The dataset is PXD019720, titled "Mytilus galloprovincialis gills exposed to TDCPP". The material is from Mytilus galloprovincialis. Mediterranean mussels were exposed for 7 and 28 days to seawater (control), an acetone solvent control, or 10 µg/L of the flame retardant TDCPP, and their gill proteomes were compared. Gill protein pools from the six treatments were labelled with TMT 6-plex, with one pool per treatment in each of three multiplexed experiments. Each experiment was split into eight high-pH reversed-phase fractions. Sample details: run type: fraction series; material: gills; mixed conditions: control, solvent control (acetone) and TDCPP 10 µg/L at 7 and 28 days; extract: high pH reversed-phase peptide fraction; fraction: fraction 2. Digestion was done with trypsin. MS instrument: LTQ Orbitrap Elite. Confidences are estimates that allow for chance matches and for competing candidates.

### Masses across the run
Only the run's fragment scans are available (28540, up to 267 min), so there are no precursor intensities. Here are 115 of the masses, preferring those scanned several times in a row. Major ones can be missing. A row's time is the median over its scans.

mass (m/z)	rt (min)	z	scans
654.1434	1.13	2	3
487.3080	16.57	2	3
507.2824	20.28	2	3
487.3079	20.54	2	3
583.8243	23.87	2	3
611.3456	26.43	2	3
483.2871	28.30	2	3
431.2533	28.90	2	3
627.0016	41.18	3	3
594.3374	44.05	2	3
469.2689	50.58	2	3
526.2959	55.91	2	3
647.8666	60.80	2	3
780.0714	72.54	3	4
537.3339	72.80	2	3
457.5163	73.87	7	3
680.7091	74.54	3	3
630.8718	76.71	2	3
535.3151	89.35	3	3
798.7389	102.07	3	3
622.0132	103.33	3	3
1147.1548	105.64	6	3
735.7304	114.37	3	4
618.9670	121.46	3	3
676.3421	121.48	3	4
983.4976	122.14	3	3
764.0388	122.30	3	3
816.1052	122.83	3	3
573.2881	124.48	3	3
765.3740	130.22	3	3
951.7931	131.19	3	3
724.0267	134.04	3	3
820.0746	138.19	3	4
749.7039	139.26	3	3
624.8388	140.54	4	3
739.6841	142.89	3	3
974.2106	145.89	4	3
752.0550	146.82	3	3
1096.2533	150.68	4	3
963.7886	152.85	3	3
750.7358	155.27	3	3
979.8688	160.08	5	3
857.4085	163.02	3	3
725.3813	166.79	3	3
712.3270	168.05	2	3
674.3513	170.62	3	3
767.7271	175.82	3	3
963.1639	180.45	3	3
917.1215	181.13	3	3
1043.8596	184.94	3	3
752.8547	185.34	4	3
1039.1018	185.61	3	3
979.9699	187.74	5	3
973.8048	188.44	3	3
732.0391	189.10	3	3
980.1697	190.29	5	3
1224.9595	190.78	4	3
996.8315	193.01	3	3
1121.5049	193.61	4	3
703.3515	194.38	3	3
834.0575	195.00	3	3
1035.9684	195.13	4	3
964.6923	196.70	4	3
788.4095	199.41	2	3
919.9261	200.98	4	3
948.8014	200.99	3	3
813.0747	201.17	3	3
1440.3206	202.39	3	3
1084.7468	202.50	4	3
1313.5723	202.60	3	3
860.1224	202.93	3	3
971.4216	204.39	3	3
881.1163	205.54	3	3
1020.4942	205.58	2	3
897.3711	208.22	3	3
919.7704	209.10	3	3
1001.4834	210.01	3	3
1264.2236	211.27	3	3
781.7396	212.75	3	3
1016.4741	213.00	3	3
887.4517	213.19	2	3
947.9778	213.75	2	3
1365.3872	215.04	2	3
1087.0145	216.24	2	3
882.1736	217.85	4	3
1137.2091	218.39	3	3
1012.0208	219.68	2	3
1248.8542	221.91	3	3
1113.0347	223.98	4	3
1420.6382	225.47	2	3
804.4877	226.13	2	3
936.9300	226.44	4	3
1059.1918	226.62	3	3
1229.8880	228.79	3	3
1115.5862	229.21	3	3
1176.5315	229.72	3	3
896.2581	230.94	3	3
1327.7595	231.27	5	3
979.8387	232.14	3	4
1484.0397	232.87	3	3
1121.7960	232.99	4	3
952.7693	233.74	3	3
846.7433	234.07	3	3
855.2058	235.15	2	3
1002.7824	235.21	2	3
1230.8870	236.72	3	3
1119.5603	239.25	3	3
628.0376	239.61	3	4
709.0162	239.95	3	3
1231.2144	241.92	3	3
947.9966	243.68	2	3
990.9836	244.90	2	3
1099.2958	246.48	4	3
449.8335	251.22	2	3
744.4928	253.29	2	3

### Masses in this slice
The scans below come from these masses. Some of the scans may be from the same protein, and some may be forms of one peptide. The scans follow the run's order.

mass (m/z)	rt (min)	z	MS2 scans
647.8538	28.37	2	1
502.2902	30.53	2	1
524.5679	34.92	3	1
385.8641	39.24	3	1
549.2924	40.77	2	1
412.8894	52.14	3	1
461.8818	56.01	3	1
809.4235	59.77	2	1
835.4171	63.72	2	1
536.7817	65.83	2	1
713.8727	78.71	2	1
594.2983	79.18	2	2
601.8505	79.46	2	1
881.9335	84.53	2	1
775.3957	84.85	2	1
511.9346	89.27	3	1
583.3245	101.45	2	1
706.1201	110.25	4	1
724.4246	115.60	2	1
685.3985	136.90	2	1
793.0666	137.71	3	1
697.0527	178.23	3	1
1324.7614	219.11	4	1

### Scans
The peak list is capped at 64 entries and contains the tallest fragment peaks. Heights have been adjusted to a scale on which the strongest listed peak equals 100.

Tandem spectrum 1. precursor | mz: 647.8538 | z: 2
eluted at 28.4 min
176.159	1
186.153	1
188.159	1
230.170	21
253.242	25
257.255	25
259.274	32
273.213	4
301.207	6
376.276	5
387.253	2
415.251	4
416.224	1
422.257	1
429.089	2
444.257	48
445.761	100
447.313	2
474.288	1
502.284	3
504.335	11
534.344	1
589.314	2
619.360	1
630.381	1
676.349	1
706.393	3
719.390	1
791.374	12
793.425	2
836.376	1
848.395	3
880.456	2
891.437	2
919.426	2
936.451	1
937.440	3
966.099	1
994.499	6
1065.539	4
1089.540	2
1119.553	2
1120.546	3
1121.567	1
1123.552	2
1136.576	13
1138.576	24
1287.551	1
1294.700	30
Leading candidate: [TMT6plex]-ANSSSDGAK[TMT6plex] (secure, 99%)
Protein: Cortactin (MGAL_10B060792, A0A8B6BP95)
Ions assigned: whole tag = 230.170 | a1+ = 273.213 | b1+ = 301.207 | y1+ = 376.276 | a2+ = 387.253 | b2+ = 415.251 | y2+ = 447.313 | a3+ = 474.288 | b3+ = 502.284 | y3+ = 504.335 | b4+ = 589.314 | y4+ = 619.360 | b5+ = 676.349 | y5+ = 706.393 | b6+ = 791.374 | y6+ = 793.425 | b7+ = 848.395 | y7+ = 880.456 | a8+ = 891.437 | b8+ = 919.426 | y8+ = 994.499 | precursor+ = 1294.700

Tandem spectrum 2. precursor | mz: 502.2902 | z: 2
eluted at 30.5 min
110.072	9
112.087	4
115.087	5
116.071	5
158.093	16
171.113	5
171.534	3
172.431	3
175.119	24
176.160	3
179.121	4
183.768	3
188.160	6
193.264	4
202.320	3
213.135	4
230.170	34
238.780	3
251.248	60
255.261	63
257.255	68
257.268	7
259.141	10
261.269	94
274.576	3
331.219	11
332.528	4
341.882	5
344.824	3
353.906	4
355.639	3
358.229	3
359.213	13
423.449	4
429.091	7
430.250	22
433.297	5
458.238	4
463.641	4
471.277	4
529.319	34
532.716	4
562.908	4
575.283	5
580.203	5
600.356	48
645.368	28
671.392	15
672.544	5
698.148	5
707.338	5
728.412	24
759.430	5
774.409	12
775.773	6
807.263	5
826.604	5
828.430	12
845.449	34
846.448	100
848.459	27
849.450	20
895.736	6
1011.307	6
Leading candidate: [TMT6plex]-EAVAAGTR (secure, 98%)
Protein: ADP-dependent glucokinase (MGAL_10B023271, A0A8B6C5E6)
Ions assigned: imm R-NH3 = 112.087 | y1-NH3+ = 158.093 | y1+ = 175.119 | whole tag = 230.170 | y2-NH3+ = 259.141 | a1+ = 331.219 | b1+ = 359.213 | b2+ = 430.250 | y5-NH3+ = 458.238 | b3+ = 529.319 | b4+ = 600.356 | y7+ = 645.368 | b5+ = 671.392 | b6+ = 728.412

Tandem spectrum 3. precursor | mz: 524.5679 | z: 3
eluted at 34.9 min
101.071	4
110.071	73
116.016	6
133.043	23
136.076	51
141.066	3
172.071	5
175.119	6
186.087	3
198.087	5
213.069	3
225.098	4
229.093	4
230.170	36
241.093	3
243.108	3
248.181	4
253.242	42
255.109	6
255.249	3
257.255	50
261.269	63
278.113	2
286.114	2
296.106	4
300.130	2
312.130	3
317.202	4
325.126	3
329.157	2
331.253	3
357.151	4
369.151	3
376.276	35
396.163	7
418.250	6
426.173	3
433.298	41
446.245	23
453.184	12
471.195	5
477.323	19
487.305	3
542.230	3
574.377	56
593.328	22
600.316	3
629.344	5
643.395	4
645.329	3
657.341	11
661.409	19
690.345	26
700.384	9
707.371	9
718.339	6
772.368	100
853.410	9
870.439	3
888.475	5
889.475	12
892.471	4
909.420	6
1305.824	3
Leading candidate: AGGGGGGGAC[Carbamidomethyl]YNC[Carbamidomethyl]GK[TMT6plex] (secure, 99%)
Protein: a variant or close relative of Cellular nucleic acid-binding protein (MGAL_10B003447, A0A8B6EM47)
Ions assigned: a2+ = 101.071 | imm C(cam) = 133.043 | imm Y = 136.076 | GGG internal = 172.071 | b3+ = 186.087 | b4-H2O+ = 225.098 | GGGG internal = 229.093 | whole tag = 230.170 | b4+ = 243.108 | b5+ = 300.130 | a6+ = 329.157 | b6+ = 357.151 | y1+ = 376.276 | b7-H2O+ = 396.163 | y2+ = 433.298 | b8-H2O+ = 453.184 | b8+ = 471.195 | b9+ = 542.230 | y3+ = 593.328 | y4-NH3+ = 690.345 | y4+ = 707.371 | y5-NH3+ = 853.410 | y5+ = 870.439

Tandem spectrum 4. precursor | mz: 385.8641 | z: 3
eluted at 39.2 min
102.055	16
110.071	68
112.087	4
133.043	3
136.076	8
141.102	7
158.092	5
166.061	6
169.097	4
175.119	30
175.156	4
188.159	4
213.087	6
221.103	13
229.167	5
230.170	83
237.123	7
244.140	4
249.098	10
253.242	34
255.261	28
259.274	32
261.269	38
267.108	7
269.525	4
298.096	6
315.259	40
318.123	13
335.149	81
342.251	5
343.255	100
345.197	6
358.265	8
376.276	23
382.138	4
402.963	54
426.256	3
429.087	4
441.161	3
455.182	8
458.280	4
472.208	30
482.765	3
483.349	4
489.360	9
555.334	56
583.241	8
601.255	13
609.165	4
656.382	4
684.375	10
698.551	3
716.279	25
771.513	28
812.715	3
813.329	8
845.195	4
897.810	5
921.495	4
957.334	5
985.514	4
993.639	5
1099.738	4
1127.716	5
Leading candidate: [TMT6plex]-LPDEHC[Carbamidomethyl]R (secure, 99%)
Protein: TEPP protein (MGAL_10B057165, A0A8B6EWV8)
Ions assigned: imm E = 102.055 | imm H = 110.071 | imm R-NH3 = 112.087 | imm C(cam) = 133.043 | y1-NH3+ = 158.092 | y1+ = 175.119 | PD internal = 213.087 | whole tag = 230.170 | EH-H2O internal = 249.098 | EH internal = 267.108 | HC[Carbamidomethyl] internal = 298.096 | a1+ = 315.259 | y2-NH3+ = 318.123 | y2+ = 335.149 | b1+ = 343.255 | DEH internal = 382.138 | y3-NH3+ = 455.182 | y3+ = 472.208 | b3+ = 555.334 | y4-H2O+ = 583.241 | y4+ = 601.255 | a4+ = 656.382 | b4+ = 684.375 | y5+ = 716.279 | y6+ = 813.329

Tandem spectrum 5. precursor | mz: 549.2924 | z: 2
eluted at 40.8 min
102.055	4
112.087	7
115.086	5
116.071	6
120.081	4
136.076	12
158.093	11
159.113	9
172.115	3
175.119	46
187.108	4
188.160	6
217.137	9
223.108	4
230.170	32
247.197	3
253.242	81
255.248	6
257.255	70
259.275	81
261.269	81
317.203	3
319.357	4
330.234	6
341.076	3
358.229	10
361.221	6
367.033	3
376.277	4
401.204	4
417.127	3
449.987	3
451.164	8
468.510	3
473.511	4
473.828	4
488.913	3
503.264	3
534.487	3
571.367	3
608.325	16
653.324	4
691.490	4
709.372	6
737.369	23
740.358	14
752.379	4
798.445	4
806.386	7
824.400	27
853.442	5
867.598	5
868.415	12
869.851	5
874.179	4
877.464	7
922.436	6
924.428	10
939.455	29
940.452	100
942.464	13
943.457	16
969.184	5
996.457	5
Leading candidate: [TMT6plex]-QSYESVR (probable, 85%)
Protein: Calcium-transporting ATPase (MGAL_10B079547, A0A8B6CYD5)
Ions assigned: imm E = 102.055 | imm R-NH3 = 112.087 | imm Y = 136.076 | y1-NH3+ = 158.093 | y1+ = 175.119 | whole tag = 230.170 | a1+ = 330.234 | b1+ = 358.229 | y3+ = 361.221 | b3+ = 608.325 | y5+ = 653.324 | a4+ = 709.372 | b4+ = 737.369 | y6+ = 740.358 | b5-H2O+ = 806.386 | b5+ = 824.400

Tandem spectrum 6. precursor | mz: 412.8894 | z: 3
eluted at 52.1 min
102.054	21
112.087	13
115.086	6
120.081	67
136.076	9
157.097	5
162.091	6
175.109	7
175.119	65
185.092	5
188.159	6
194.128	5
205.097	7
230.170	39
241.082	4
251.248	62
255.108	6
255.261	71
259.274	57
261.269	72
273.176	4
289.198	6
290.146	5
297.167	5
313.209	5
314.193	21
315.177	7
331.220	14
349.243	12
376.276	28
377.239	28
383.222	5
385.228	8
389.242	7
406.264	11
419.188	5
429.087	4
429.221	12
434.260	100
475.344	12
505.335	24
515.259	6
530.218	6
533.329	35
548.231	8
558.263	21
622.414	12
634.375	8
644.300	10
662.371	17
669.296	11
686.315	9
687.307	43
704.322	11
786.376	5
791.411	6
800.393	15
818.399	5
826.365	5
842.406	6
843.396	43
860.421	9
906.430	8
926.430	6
Leading candidate: [TMT6plex]-FGVEEDRR (secure, 99%)
Protein: Cortactin (MGAL_10B060792, A0A8B6BP95)
Ions assigned: imm E = 102.054 | imm R-NH3 = 112.087 | imm F = 120.081 | GV internal = 157.097 | y1+ = 175.119 | whole tag = 230.170 | y2-H2O+ = 313.209 | y2-NH3+ = 314.193 | y2+ = 331.220 | a1+ = 349.243 | b1+ = 377.239 | a2+ = 406.264 | y3-NH3+ = 429.221 | b2+ = 434.260 | a3+ = 505.335 | EEDR internal = 530.218 | b3+ = 533.329 | y4-NH3+ = 558.263 | a4+ = 634.375 | b4+ = 662.371 | y5-H2O+ = 686.315 | y5-NH3+ = 687.307 | y6-NH3+ = 786.376 | b5+ = 791.411 | y7-H2O+ = 842.406 | y7-NH3+ = 843.396 | y7+ = 860.421

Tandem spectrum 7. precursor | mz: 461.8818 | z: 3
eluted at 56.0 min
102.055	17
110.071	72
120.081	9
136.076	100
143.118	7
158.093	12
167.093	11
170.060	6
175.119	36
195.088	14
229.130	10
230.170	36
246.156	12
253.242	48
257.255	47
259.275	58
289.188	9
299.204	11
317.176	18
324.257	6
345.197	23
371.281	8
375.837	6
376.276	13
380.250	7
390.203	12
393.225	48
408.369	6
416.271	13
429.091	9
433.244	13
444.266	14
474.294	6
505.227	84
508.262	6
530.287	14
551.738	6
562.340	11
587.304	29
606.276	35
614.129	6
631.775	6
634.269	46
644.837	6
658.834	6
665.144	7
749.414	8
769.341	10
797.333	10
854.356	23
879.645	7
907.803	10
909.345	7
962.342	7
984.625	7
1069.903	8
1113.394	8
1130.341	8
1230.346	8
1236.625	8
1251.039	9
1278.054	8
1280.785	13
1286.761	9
Leading candidate: [TMT6plex]-C[Carbamidomethyl]N[Deamidated]EYGHFAR (secure, 99%)
Protein: Cellular nucleic acid-binding protein (MGAL_10B003447, A0A8B6EM47)
Ions assigned: imm E = 102.055 | imm H = 110.071 | imm F = 120.081 | imm Y = 136.076 | y1-NH3+ = 158.093 | GH-CO internal = 167.093 | y1+ = 175.119 | GH internal = 195.088 | y2-NH3+ = 229.130 | whole tag = 230.170 | y2+ = 246.156 | b1+ = 390.203 | y3+ = 393.225 | b2+ = 505.227 | y4+ = 530.287 | y5+ = 587.304 | a3+ = 606.276 | b3+ = 634.269 | a4+ = 769.341 | b4+ = 797.333 | b5+ = 854.356

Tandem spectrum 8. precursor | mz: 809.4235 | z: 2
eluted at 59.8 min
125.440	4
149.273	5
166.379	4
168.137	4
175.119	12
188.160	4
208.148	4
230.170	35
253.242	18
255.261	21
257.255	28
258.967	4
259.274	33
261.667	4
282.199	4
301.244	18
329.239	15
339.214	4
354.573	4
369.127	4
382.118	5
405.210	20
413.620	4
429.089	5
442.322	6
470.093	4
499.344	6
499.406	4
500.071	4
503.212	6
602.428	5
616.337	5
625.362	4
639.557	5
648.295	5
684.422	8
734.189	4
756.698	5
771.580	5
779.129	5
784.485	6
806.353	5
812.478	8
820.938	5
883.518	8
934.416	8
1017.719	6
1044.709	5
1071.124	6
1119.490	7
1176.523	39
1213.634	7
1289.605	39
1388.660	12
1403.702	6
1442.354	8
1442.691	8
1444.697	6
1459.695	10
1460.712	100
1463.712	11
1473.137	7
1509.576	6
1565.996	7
Leading candidate: [TMT6plex]-VLGGQQASQDTER (secure, 99%)
Protein: RRM domain-containing protein (MGAL_10B062529, A0A8B6EXY4)
Ions assigned: y1+ = 175.119 | whole tag = 230.170 | a1+ = 301.244 | b1+ = 329.239 | y3+ = 405.210 | b2+ = 442.322 | b3+ = 499.344 | y4-NH3+ = 503.212 | y5+ = 648.295 | b5+ = 684.422 | a6+ = 784.485 | y7+ = 806.353 | b6+ = 812.478 | b7+ = 883.518 | y8+ = 934.416 | y10+ = 1119.490 | y11+ = 1176.523 | b10+ = 1213.634 | y12+ = 1289.605

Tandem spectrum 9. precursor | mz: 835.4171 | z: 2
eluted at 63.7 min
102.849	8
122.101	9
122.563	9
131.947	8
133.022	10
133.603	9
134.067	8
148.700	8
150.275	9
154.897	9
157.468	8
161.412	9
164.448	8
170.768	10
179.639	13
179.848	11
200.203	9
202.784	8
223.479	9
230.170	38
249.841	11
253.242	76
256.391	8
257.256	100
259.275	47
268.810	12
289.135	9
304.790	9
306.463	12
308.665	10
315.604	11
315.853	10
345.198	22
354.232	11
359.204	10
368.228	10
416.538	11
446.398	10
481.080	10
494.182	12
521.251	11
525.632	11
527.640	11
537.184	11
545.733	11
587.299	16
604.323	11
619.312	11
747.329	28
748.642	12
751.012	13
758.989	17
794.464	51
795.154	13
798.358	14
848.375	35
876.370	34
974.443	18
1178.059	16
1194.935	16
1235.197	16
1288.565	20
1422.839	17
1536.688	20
Leading candidate: [TMT6plex]-DQNC[Carbamidomethyl]EPGYTK[TMT6plex] (uncertain, 60%)
Protein: Uncharacterized protein (MGAL_10B077682, A0A8B6BZV6), if the peptide is right
Ions assigned: whole tag = 230.170 | b1+ = 345.198 | b3+ = 587.299 | b4+ = 747.329 | y5+ = 794.464 | a5+ = 848.375 | b5+ = 876.370

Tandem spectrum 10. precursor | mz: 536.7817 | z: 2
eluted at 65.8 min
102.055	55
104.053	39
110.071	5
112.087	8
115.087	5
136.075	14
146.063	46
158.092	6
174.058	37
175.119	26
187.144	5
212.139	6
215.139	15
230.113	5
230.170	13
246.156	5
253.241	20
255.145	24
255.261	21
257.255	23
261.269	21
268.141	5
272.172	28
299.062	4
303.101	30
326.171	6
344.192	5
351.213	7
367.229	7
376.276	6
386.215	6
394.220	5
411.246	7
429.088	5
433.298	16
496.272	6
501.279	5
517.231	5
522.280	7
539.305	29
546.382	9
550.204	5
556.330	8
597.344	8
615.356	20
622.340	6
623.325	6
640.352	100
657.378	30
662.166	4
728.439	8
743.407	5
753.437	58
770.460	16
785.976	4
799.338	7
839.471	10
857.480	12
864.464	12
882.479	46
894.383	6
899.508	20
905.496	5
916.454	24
Leading candidate: [Acetyl]-MELTQRPR (secure, 99%)
Protein: ADP-ribosylation factor 1 (MGAL_10B027384, A0A8B6D0Q7)
Ions assigned: imm E = 102.055 | imm M = 104.053 | imm R-NH3 = 112.087 | a1+ = 146.063 | y1-NH3+ = 158.092 | b1+ = 174.058 | y1+ = 175.119 | LT-CO internal = 187.144 | LT internal = 215.139 | TQ internal = 230.113 | y2-NH3+ = 255.145 | y2+ = 272.172 | b2+ = 303.101 | TQR internal = 386.215 | y3-NH3+ = 411.246 | b4+ = 517.231 | y4-NH3+ = 539.305 | y4+ = 556.330 | y5-NH3+ = 640.352 | y5+ = 657.378 | y6-NH3+ = 753.437 | y6+ = 770.460 | y7-NH3+ = 882.479 | y7+ = 899.508

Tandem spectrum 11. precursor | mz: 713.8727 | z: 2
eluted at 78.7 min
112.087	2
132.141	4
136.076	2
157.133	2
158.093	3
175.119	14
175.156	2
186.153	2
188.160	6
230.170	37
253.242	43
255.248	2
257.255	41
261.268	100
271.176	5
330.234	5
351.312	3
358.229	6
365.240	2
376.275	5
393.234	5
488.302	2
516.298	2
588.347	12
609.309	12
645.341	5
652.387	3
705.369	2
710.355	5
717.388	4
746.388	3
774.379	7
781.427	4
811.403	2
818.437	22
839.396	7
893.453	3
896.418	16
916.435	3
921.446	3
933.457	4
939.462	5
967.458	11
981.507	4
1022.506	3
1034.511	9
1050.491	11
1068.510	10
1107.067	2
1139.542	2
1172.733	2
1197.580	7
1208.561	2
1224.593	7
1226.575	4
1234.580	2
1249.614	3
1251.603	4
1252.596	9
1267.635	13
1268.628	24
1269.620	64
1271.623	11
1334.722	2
Leading candidate: [TMT6plex]-YTDTEGATALR (secure, 99%)
Protein: VWFA domain-containing protein (MGAL_10B015620, A0A8B6D4Z7)
Ions assigned: imm R-NH3 = 112.087 | imm Y = 136.076 | y1-NH3+ = 158.093 | y1+ = 175.119 | whole tag = 230.170 | y2-NH3+ = 271.176 | a1+ = 365.240 | b1+ = 393.234 | y6+ = 588.347 | b3+ = 609.309 | b4+ = 710.355 | y7+ = 717.388 | a5+ = 811.403 | y8+ = 818.437 | b5+ = 839.396 | b6+ = 896.418 | y9-NH3+ = 916.435 | y9+ = 933.457 | a7+ = 939.462 | b7+ = 967.458 | y10+ = 1034.511 | b8-H2O+ = 1050.491 | b8+ = 1068.510 | b9+ = 1139.542

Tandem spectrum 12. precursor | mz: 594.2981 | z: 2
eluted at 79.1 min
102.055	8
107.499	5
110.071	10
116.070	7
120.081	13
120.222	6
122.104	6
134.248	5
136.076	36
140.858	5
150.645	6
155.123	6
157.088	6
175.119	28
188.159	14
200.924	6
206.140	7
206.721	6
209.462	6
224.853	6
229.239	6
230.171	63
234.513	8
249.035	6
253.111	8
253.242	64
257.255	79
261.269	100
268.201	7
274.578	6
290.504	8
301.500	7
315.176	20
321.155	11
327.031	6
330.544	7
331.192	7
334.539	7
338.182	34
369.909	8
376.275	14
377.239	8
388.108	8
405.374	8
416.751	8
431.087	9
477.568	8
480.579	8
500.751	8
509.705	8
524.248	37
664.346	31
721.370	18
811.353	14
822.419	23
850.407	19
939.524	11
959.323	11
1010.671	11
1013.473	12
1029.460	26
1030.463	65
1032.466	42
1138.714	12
Leading candidate: [TMT6plex]-FTADGEYR (uncertain, 60%)
Protein: MACPF domain-containing protein (MGAL_10B089165, A0A8B6GXS6), if the peptide is right
Ions assigned: imm E = 102.055 | imm F = 120.081 | imm Y = 136.076 | y1+ = 175.119 | whole tag = 230.171 | y2-NH3+ = 321.155 | y2+ = 338.182 | b1+ = 377.239 | y4+ = 524.248 | b4+ = 664.346 | b5+ = 721.370 | y7+ = 811.353 | a6+ = 822.419 | b6+ = 850.407 | b7+ = 1013.473

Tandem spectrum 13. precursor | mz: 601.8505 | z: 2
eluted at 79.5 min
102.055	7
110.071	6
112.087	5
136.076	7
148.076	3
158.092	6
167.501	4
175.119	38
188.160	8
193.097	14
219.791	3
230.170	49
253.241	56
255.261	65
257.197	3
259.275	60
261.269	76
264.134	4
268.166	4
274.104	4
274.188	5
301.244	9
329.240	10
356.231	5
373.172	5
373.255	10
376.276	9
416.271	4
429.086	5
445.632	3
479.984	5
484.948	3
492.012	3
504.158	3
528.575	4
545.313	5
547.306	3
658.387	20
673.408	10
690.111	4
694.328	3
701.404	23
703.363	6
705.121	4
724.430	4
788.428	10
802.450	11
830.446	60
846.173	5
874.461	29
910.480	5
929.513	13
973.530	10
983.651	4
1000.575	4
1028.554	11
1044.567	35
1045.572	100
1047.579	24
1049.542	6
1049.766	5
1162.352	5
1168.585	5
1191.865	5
Leading candidate: [TMT6plex]-VSEGVEVVR (probable, 95%)
Protein: a variant or close relative of Caspase family p20 domain-containing protein (MGAL_10B021956, A0A8B6H770)
Ions assigned: imm E = 102.055 | imm R-NH3 = 112.087 | y1-NH3+ = 158.092 | y1+ = 175.119 | whole tag = 230.170 | SEG internal = 274.104 | y2+ = 274.188 | a1+ = 301.244 | b1+ = 329.240 | y3-NH3+ = 356.231 | SEGV internal = 373.172 | y3+ = 373.255 | b2+ = 416.271 | b3+ = 545.313 | y6+ = 658.387 | a5+ = 673.408 | b5+ = 701.404 | a6+ = 802.450 | b6+ = 830.446 | y8+ = 874.461 | b7+ = 929.513

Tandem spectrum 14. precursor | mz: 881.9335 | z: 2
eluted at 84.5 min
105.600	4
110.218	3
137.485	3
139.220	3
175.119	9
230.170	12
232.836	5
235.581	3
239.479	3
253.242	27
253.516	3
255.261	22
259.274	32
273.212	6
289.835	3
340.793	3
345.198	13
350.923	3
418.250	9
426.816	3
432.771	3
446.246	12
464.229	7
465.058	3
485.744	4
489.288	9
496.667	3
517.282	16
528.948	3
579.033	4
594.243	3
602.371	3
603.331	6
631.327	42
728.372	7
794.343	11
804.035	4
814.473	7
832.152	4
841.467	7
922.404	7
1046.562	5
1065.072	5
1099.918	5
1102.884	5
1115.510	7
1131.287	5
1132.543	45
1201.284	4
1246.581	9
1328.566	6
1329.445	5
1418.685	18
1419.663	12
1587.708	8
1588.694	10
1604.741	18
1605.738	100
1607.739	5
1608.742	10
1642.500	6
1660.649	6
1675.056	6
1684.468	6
Leading candidate: [TMT6plex]-DTANPLQSNESMAR (secure, 99%)
Protein: SH3 domain-containing protein (MGAL_10B073607, A0A8B6HA24)
Ions assigned: y1+ = 175.119 | whole tag = 230.170 | b1+ = 345.198 | a2+ = 418.250 | b2+ = 446.246 | y4+ = 464.229 | a3+ = 489.288 | b3+ = 517.282 | a4+ = 603.331 | b4+ = 631.327 | b5+ = 728.372 | y7+ = 794.343 | b6+ = 841.467 | y8+ = 922.404 | y10-NH3+ = 1115.510 | y10+ = 1132.543 | y11+ = 1246.581 | y13+ = 1418.685

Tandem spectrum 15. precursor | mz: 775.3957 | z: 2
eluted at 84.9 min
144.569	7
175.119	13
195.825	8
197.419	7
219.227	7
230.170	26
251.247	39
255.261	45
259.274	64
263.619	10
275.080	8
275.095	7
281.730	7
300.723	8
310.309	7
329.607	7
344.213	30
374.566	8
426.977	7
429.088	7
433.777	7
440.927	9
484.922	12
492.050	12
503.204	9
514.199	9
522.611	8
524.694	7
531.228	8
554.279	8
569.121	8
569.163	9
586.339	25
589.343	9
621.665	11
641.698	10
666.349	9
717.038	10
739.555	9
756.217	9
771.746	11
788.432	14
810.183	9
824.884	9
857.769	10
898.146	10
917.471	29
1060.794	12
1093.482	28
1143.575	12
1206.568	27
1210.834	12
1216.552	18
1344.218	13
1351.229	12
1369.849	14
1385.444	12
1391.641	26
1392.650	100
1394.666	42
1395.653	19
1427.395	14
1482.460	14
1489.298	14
Leading candidate: [TMT6plex]-NIETTELC[Carbamidomethyl]GGAR (secure, 99%)
Protein: dynamin GTPase (MGAL_10B014411, A0A8B6E6Z9)
Ions assigned: y1+ = 175.119 | whole tag = 230.170 | b1+ = 344.213 | y5-NH3+ = 503.204 | b3+ = 586.339 | b5+ = 788.432 | b6+ = 917.471 | y10+ = 1093.482 | y11+ = 1206.568

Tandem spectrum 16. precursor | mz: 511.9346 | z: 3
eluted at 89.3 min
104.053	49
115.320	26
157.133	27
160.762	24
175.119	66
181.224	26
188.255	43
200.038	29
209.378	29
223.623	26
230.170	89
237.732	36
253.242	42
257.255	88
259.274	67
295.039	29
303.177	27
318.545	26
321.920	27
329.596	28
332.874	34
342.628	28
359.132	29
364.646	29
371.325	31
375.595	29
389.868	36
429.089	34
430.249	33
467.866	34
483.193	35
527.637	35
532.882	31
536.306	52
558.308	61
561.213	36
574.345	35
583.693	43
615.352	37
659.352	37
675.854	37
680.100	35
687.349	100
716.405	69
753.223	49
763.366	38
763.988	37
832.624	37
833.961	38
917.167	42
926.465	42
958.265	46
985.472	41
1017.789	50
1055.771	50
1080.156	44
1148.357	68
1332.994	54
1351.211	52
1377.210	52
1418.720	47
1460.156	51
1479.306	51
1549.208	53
Leading candidate: [TMT6plex]-EAQEMTQALQR (secure, 99%)
Protein: dynamin GTPase (MGAL_10B014411, A0A8B6E6Z9)
Ions assigned: imm M = 104.053 | y1+ = 175.119 | whole tag = 230.170 | y2+ = 303.177 | b2+ = 430.249 | b3+ = 558.308 | y5+ = 615.352 | a4+ = 659.352 | b4+ = 687.349 | y6+ = 716.405

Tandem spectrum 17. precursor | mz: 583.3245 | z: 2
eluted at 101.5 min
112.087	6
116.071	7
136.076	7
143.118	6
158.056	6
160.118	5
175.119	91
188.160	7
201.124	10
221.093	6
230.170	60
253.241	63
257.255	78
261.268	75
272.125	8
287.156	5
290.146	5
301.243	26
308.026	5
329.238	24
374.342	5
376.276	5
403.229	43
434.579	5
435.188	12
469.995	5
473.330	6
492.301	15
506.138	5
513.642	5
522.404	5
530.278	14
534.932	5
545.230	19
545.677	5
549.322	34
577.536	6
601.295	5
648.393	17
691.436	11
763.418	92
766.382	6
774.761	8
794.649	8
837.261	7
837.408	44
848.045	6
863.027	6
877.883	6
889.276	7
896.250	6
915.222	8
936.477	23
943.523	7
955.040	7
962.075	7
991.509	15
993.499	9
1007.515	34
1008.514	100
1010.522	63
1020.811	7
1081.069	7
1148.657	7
Leading candidate: [TMT6plex]-VYGVDIDR (secure, 99%)
Protein: Methyltransferase domain-containing protein (MGAL_10B077778, A0A8B6DHM6)
Ions assigned: imm R-NH3 = 112.087 | imm Y = 136.076 | y1+ = 175.119 | whole tag = 230.170 | GVD internal = 272.125 | y2+ = 290.146 | a1+ = 301.243 | b1+ = 329.238 | y3+ = 403.229 | YGVD internal = 435.188 | b2+ = 492.301 | b3+ = 549.322 | b4+ = 648.393 | b5+ = 763.418 | y7+ = 837.408

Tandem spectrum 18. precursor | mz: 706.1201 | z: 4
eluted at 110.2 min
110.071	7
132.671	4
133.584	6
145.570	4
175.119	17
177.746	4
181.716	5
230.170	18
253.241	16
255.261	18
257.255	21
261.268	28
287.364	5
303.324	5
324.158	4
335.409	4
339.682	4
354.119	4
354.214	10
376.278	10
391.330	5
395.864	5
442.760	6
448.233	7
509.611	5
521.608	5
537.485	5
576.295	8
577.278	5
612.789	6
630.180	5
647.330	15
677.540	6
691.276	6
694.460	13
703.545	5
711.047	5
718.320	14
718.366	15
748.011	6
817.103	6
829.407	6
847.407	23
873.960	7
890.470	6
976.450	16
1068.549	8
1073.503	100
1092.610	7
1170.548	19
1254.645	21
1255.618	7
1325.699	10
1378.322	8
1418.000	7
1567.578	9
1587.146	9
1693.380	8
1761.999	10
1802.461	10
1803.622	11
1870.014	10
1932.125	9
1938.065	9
Leading candidate: [TMT6plex]-ELGHDVK[TMT6plex]DEGLPPEEAAQMAAR (probable, 90%)
Protein: Solute carrier family 8 (Sodium/calcium exchanger) (MGAL_10B082457, A0A8B6D9R4)
Ions assigned: imm H = 110.071 | y1+ = 175.119 | whole tag = 230.170 | PPE internal = 324.158 | y4+ = 448.233 | y5+ = 576.295 | y6+ = 647.330 | y7+ = 718.366 | y8+ = 847.407 | y9+ = 976.450 | y10+ = 1073.503 | y11+ = 1170.548

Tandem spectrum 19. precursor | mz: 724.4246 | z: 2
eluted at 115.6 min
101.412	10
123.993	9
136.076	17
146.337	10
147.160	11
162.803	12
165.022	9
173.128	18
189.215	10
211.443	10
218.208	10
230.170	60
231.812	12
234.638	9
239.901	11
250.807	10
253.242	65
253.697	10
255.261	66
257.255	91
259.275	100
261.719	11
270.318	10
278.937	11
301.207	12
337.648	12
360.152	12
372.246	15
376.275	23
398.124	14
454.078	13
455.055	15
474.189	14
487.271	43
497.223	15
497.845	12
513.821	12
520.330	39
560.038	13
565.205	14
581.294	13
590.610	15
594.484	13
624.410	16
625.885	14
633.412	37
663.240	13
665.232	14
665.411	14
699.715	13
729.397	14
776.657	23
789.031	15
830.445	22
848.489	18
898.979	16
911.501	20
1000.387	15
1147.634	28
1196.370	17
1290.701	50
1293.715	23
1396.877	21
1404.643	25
Leading candidate: [TMT6plex]-AADLETELK[TMT6plex] (probable, 90%)
Protein: Pre-mRNA-processing factor 6 (MGAL_10B034149, A0A8B6GAM7)
Ions assigned: whole tag = 230.170 | b1+ = 301.207 | b2+ = 372.246 | y1+ = 376.275 | b3+ = 487.271 | b5+ = 729.397 | b6+ = 830.445 | y5+ = 848.489 | y8+ = 1147.634

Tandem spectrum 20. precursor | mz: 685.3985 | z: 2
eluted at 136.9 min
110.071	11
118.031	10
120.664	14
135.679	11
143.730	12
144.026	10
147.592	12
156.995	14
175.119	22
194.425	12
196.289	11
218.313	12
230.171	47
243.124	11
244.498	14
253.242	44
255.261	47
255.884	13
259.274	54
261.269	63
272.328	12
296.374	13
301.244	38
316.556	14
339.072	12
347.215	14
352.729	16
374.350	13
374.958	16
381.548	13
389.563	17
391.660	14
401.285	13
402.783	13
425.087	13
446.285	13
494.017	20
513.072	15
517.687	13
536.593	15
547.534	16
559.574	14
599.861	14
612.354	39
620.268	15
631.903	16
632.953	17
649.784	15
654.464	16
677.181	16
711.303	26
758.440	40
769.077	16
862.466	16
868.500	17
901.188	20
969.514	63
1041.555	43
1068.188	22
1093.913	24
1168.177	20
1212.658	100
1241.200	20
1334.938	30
Leading candidate: [TMT6plex]-VAPDVEEIIR (probable, 90%)
Protein: ALMS motif domain-containing protein (MGAL_10B066183, A0A8B6FYH3)
Ions assigned: y1+ = 175.119 | whole tag = 230.171 | a1+ = 301.244 | y3+ = 401.285 | b4+ = 612.354 | y6+ = 758.440 | b7+ = 969.514 | y9+ = 1041.555

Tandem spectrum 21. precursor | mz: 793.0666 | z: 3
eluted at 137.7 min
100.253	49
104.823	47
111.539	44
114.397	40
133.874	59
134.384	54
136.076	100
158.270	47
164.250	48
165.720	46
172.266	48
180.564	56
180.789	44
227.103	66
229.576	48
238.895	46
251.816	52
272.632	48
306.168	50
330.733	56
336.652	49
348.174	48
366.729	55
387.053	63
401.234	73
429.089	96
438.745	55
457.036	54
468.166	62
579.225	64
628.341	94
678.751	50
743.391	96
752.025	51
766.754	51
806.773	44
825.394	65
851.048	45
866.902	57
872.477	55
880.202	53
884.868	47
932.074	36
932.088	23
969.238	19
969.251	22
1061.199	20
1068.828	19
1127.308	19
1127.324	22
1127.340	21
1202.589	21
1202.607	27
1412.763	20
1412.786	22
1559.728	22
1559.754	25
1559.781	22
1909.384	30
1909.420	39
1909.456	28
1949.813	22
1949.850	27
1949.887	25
Leading candidate: [TMT6plex]-GNIDNYSVDSEVNIPEVQR (uncertain, 60%)
Protein: Arachidonate 5-lipoxygenase (MGAL_10B037563, A0A8B6EVT8), if the peptide is right
Ions assigned: imm Y = 136.076 | b2+ = 401.234 | y5+ = 628.341 | b5+ = 743.391

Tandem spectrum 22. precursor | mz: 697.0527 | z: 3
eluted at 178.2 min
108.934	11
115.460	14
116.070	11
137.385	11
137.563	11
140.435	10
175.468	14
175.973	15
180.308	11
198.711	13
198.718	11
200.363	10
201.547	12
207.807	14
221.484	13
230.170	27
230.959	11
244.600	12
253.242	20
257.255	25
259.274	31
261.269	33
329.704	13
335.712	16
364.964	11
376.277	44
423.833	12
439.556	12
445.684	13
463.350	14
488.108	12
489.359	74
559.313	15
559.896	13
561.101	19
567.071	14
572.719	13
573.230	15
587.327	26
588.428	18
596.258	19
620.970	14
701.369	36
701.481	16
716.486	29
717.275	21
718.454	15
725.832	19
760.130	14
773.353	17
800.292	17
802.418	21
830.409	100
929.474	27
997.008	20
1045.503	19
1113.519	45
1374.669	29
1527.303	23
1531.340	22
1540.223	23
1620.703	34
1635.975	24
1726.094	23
Leading candidate: [TMT6plex]-LEDNEVDSIEQVLK[TMT6plex] (secure, 99%)
Protein: Cancer susceptibility candidate protein 1 (MGAL_10B002333, A0A8B6E1P8)
Ions assigned: whole tag = 230.170 | y1+ = 376.277 | y2+ = 489.359 | b3+ = 587.327 | y3+ = 588.428 | b4+ = 701.369 | y4+ = 716.486 | a5+ = 802.418 | b5+ = 830.409 | b6+ = 929.474 | b8-H2O+ = 1113.519

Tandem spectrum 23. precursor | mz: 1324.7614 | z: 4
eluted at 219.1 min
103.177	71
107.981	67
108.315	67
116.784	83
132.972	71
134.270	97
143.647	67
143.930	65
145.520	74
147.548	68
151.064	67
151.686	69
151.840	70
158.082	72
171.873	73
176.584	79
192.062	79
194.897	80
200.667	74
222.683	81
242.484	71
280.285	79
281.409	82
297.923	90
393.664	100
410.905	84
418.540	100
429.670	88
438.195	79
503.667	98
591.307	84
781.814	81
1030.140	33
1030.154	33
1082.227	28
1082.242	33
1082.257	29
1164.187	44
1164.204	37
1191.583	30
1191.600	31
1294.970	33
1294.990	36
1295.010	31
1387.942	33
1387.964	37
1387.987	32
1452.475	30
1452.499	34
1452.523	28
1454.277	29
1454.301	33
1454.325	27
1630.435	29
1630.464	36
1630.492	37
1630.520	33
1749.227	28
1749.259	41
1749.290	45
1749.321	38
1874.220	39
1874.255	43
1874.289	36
Leading candidate: no confident match

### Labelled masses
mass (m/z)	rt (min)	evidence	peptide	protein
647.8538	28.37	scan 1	[TMT6plex]-ANSSSDGAK[TMT6plex]	Cortactin (A0A8B6BP95)
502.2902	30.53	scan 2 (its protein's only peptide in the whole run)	[TMT6plex]-EAVAAGTR	ADP-dependent glucokinase (A0A8B6C5E6) (rests on one peptide)
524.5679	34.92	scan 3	AGGGGGGGAC[Carbamidomethyl]YNC[Carbamidomethyl]GK[TMT6plex]	a variant or close relative of Cellular nucleic acid-binding protein (A0A8B6EM47)
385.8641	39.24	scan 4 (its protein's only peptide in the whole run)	[TMT6plex]-LPDEHC[Carbamidomethyl]R	TEPP protein (A0A8B6EWV8) (rests on one peptide)
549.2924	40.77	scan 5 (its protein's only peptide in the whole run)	[TMT6plex]-QSYESVR	Calcium-transporting ATPase (A0A8B6CYD5) (rests on one peptide)
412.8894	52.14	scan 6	[TMT6plex]-FGVEEDRR	Cortactin (A0A8B6BP95)
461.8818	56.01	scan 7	[TMT6plex]-C[Carbamidomethyl]N[Deamidated]EYGHFAR	Cellular nucleic acid-binding protein (A0A8B6EM47)
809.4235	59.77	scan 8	[TMT6plex]-VLGGQQASQDTER	RRM domain-containing protein (A0A8B6EXY4)
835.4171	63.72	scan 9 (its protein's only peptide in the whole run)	[TMT6plex]-DQNC[Carbamidomethyl]EPGYTK[TMT6plex] (uncertain)	Uncharacterized protein (A0A8B6BZV6), if the peptide is right (rests on one peptide)
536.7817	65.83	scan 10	[Acetyl]-MELTQRPR	ADP-ribosylation factor 1 (A0A8B6D0Q7)
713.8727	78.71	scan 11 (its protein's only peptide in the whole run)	[TMT6plex]-YTDTEGATALR	VWFA domain-containing protein (A0A8B6D4Z7) (rests on one peptide)
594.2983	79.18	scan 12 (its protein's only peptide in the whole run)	[TMT6plex]-FTADGEYR (uncertain)	MACPF domain-containing protein (A0A8B6GXS6), if the peptide is right (rests on one peptide)
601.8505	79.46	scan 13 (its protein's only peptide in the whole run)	[TMT6plex]-VSEGVEVVR	a variant or close relative of Caspase family p20 domain-containing protein (A0A8B6H770) (rests on one peptide)
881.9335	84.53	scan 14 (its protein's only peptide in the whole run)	[TMT6plex]-DTANPLQSNESMAR	SH3 domain-containing protein (A0A8B6HA24) (rests on one peptide)
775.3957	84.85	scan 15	[TMT6plex]-NIETTELC[Carbamidomethyl]GGAR	dynamin GTPase (A0A8B6E6Z9)
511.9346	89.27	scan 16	[TMT6plex]-EAQEMTQALQR	dynamin GTPase (A0A8B6E6Z9)
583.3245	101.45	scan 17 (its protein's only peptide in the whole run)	[TMT6plex]-VYGVDIDR	Methyltransferase domain-containing protein (A0A8B6DHM6) (rests on one peptide)
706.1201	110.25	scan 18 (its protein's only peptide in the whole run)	[TMT6plex]-ELGHDVK[TMT6plex]DEGLPPEEAAQMAAR	Solute carrier family 8 (Sodium/calcium exchanger) (A0A8B6D9R4) (rests on one peptide)
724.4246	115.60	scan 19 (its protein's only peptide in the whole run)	[TMT6plex]-AADLETELK[TMT6plex]	Pre-mRNA-processing factor 6 (A0A8B6GAM7) (rests on one peptide)
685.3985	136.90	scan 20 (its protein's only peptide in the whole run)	[TMT6plex]-VAPDVEEIIR	ALMS motif domain-containing protein (A0A8B6FYH3) (rests on one peptide)
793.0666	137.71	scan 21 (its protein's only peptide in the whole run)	[TMT6plex]-GNIDNYSVDSEVNIPEVQR (uncertain)	Arachidonate 5-lipoxygenase (A0A8B6EVT8), if the peptide is right (rests on one peptide)
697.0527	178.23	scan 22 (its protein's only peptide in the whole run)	[TMT6plex]-LEDNEVDSIEQVLK[TMT6plex]	Cancer susceptibility candidate protein 1 (A0A8B6E1P8) (rests on one peptide)
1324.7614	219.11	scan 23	unknown	-

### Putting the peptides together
- Scans 1 and 6: 2 peptides of Cortactin (MGAL_10B060792, A0A8B6BP95). These scans cover residues 482-489 and 511-519 of its 723 residues.
- Scans 3 and 7: 2 peptides of Cellular nucleic acid-binding protein (MGAL_10B003447, A0A8B6EM47) or of its close relatives.
- Scans 15 and 16: 2 peptides of dynamin GTPase (MGAL_10B014411, A0A8B6E6Z9). These scans cover residues 356-367 and 682-692 of its 706 residues.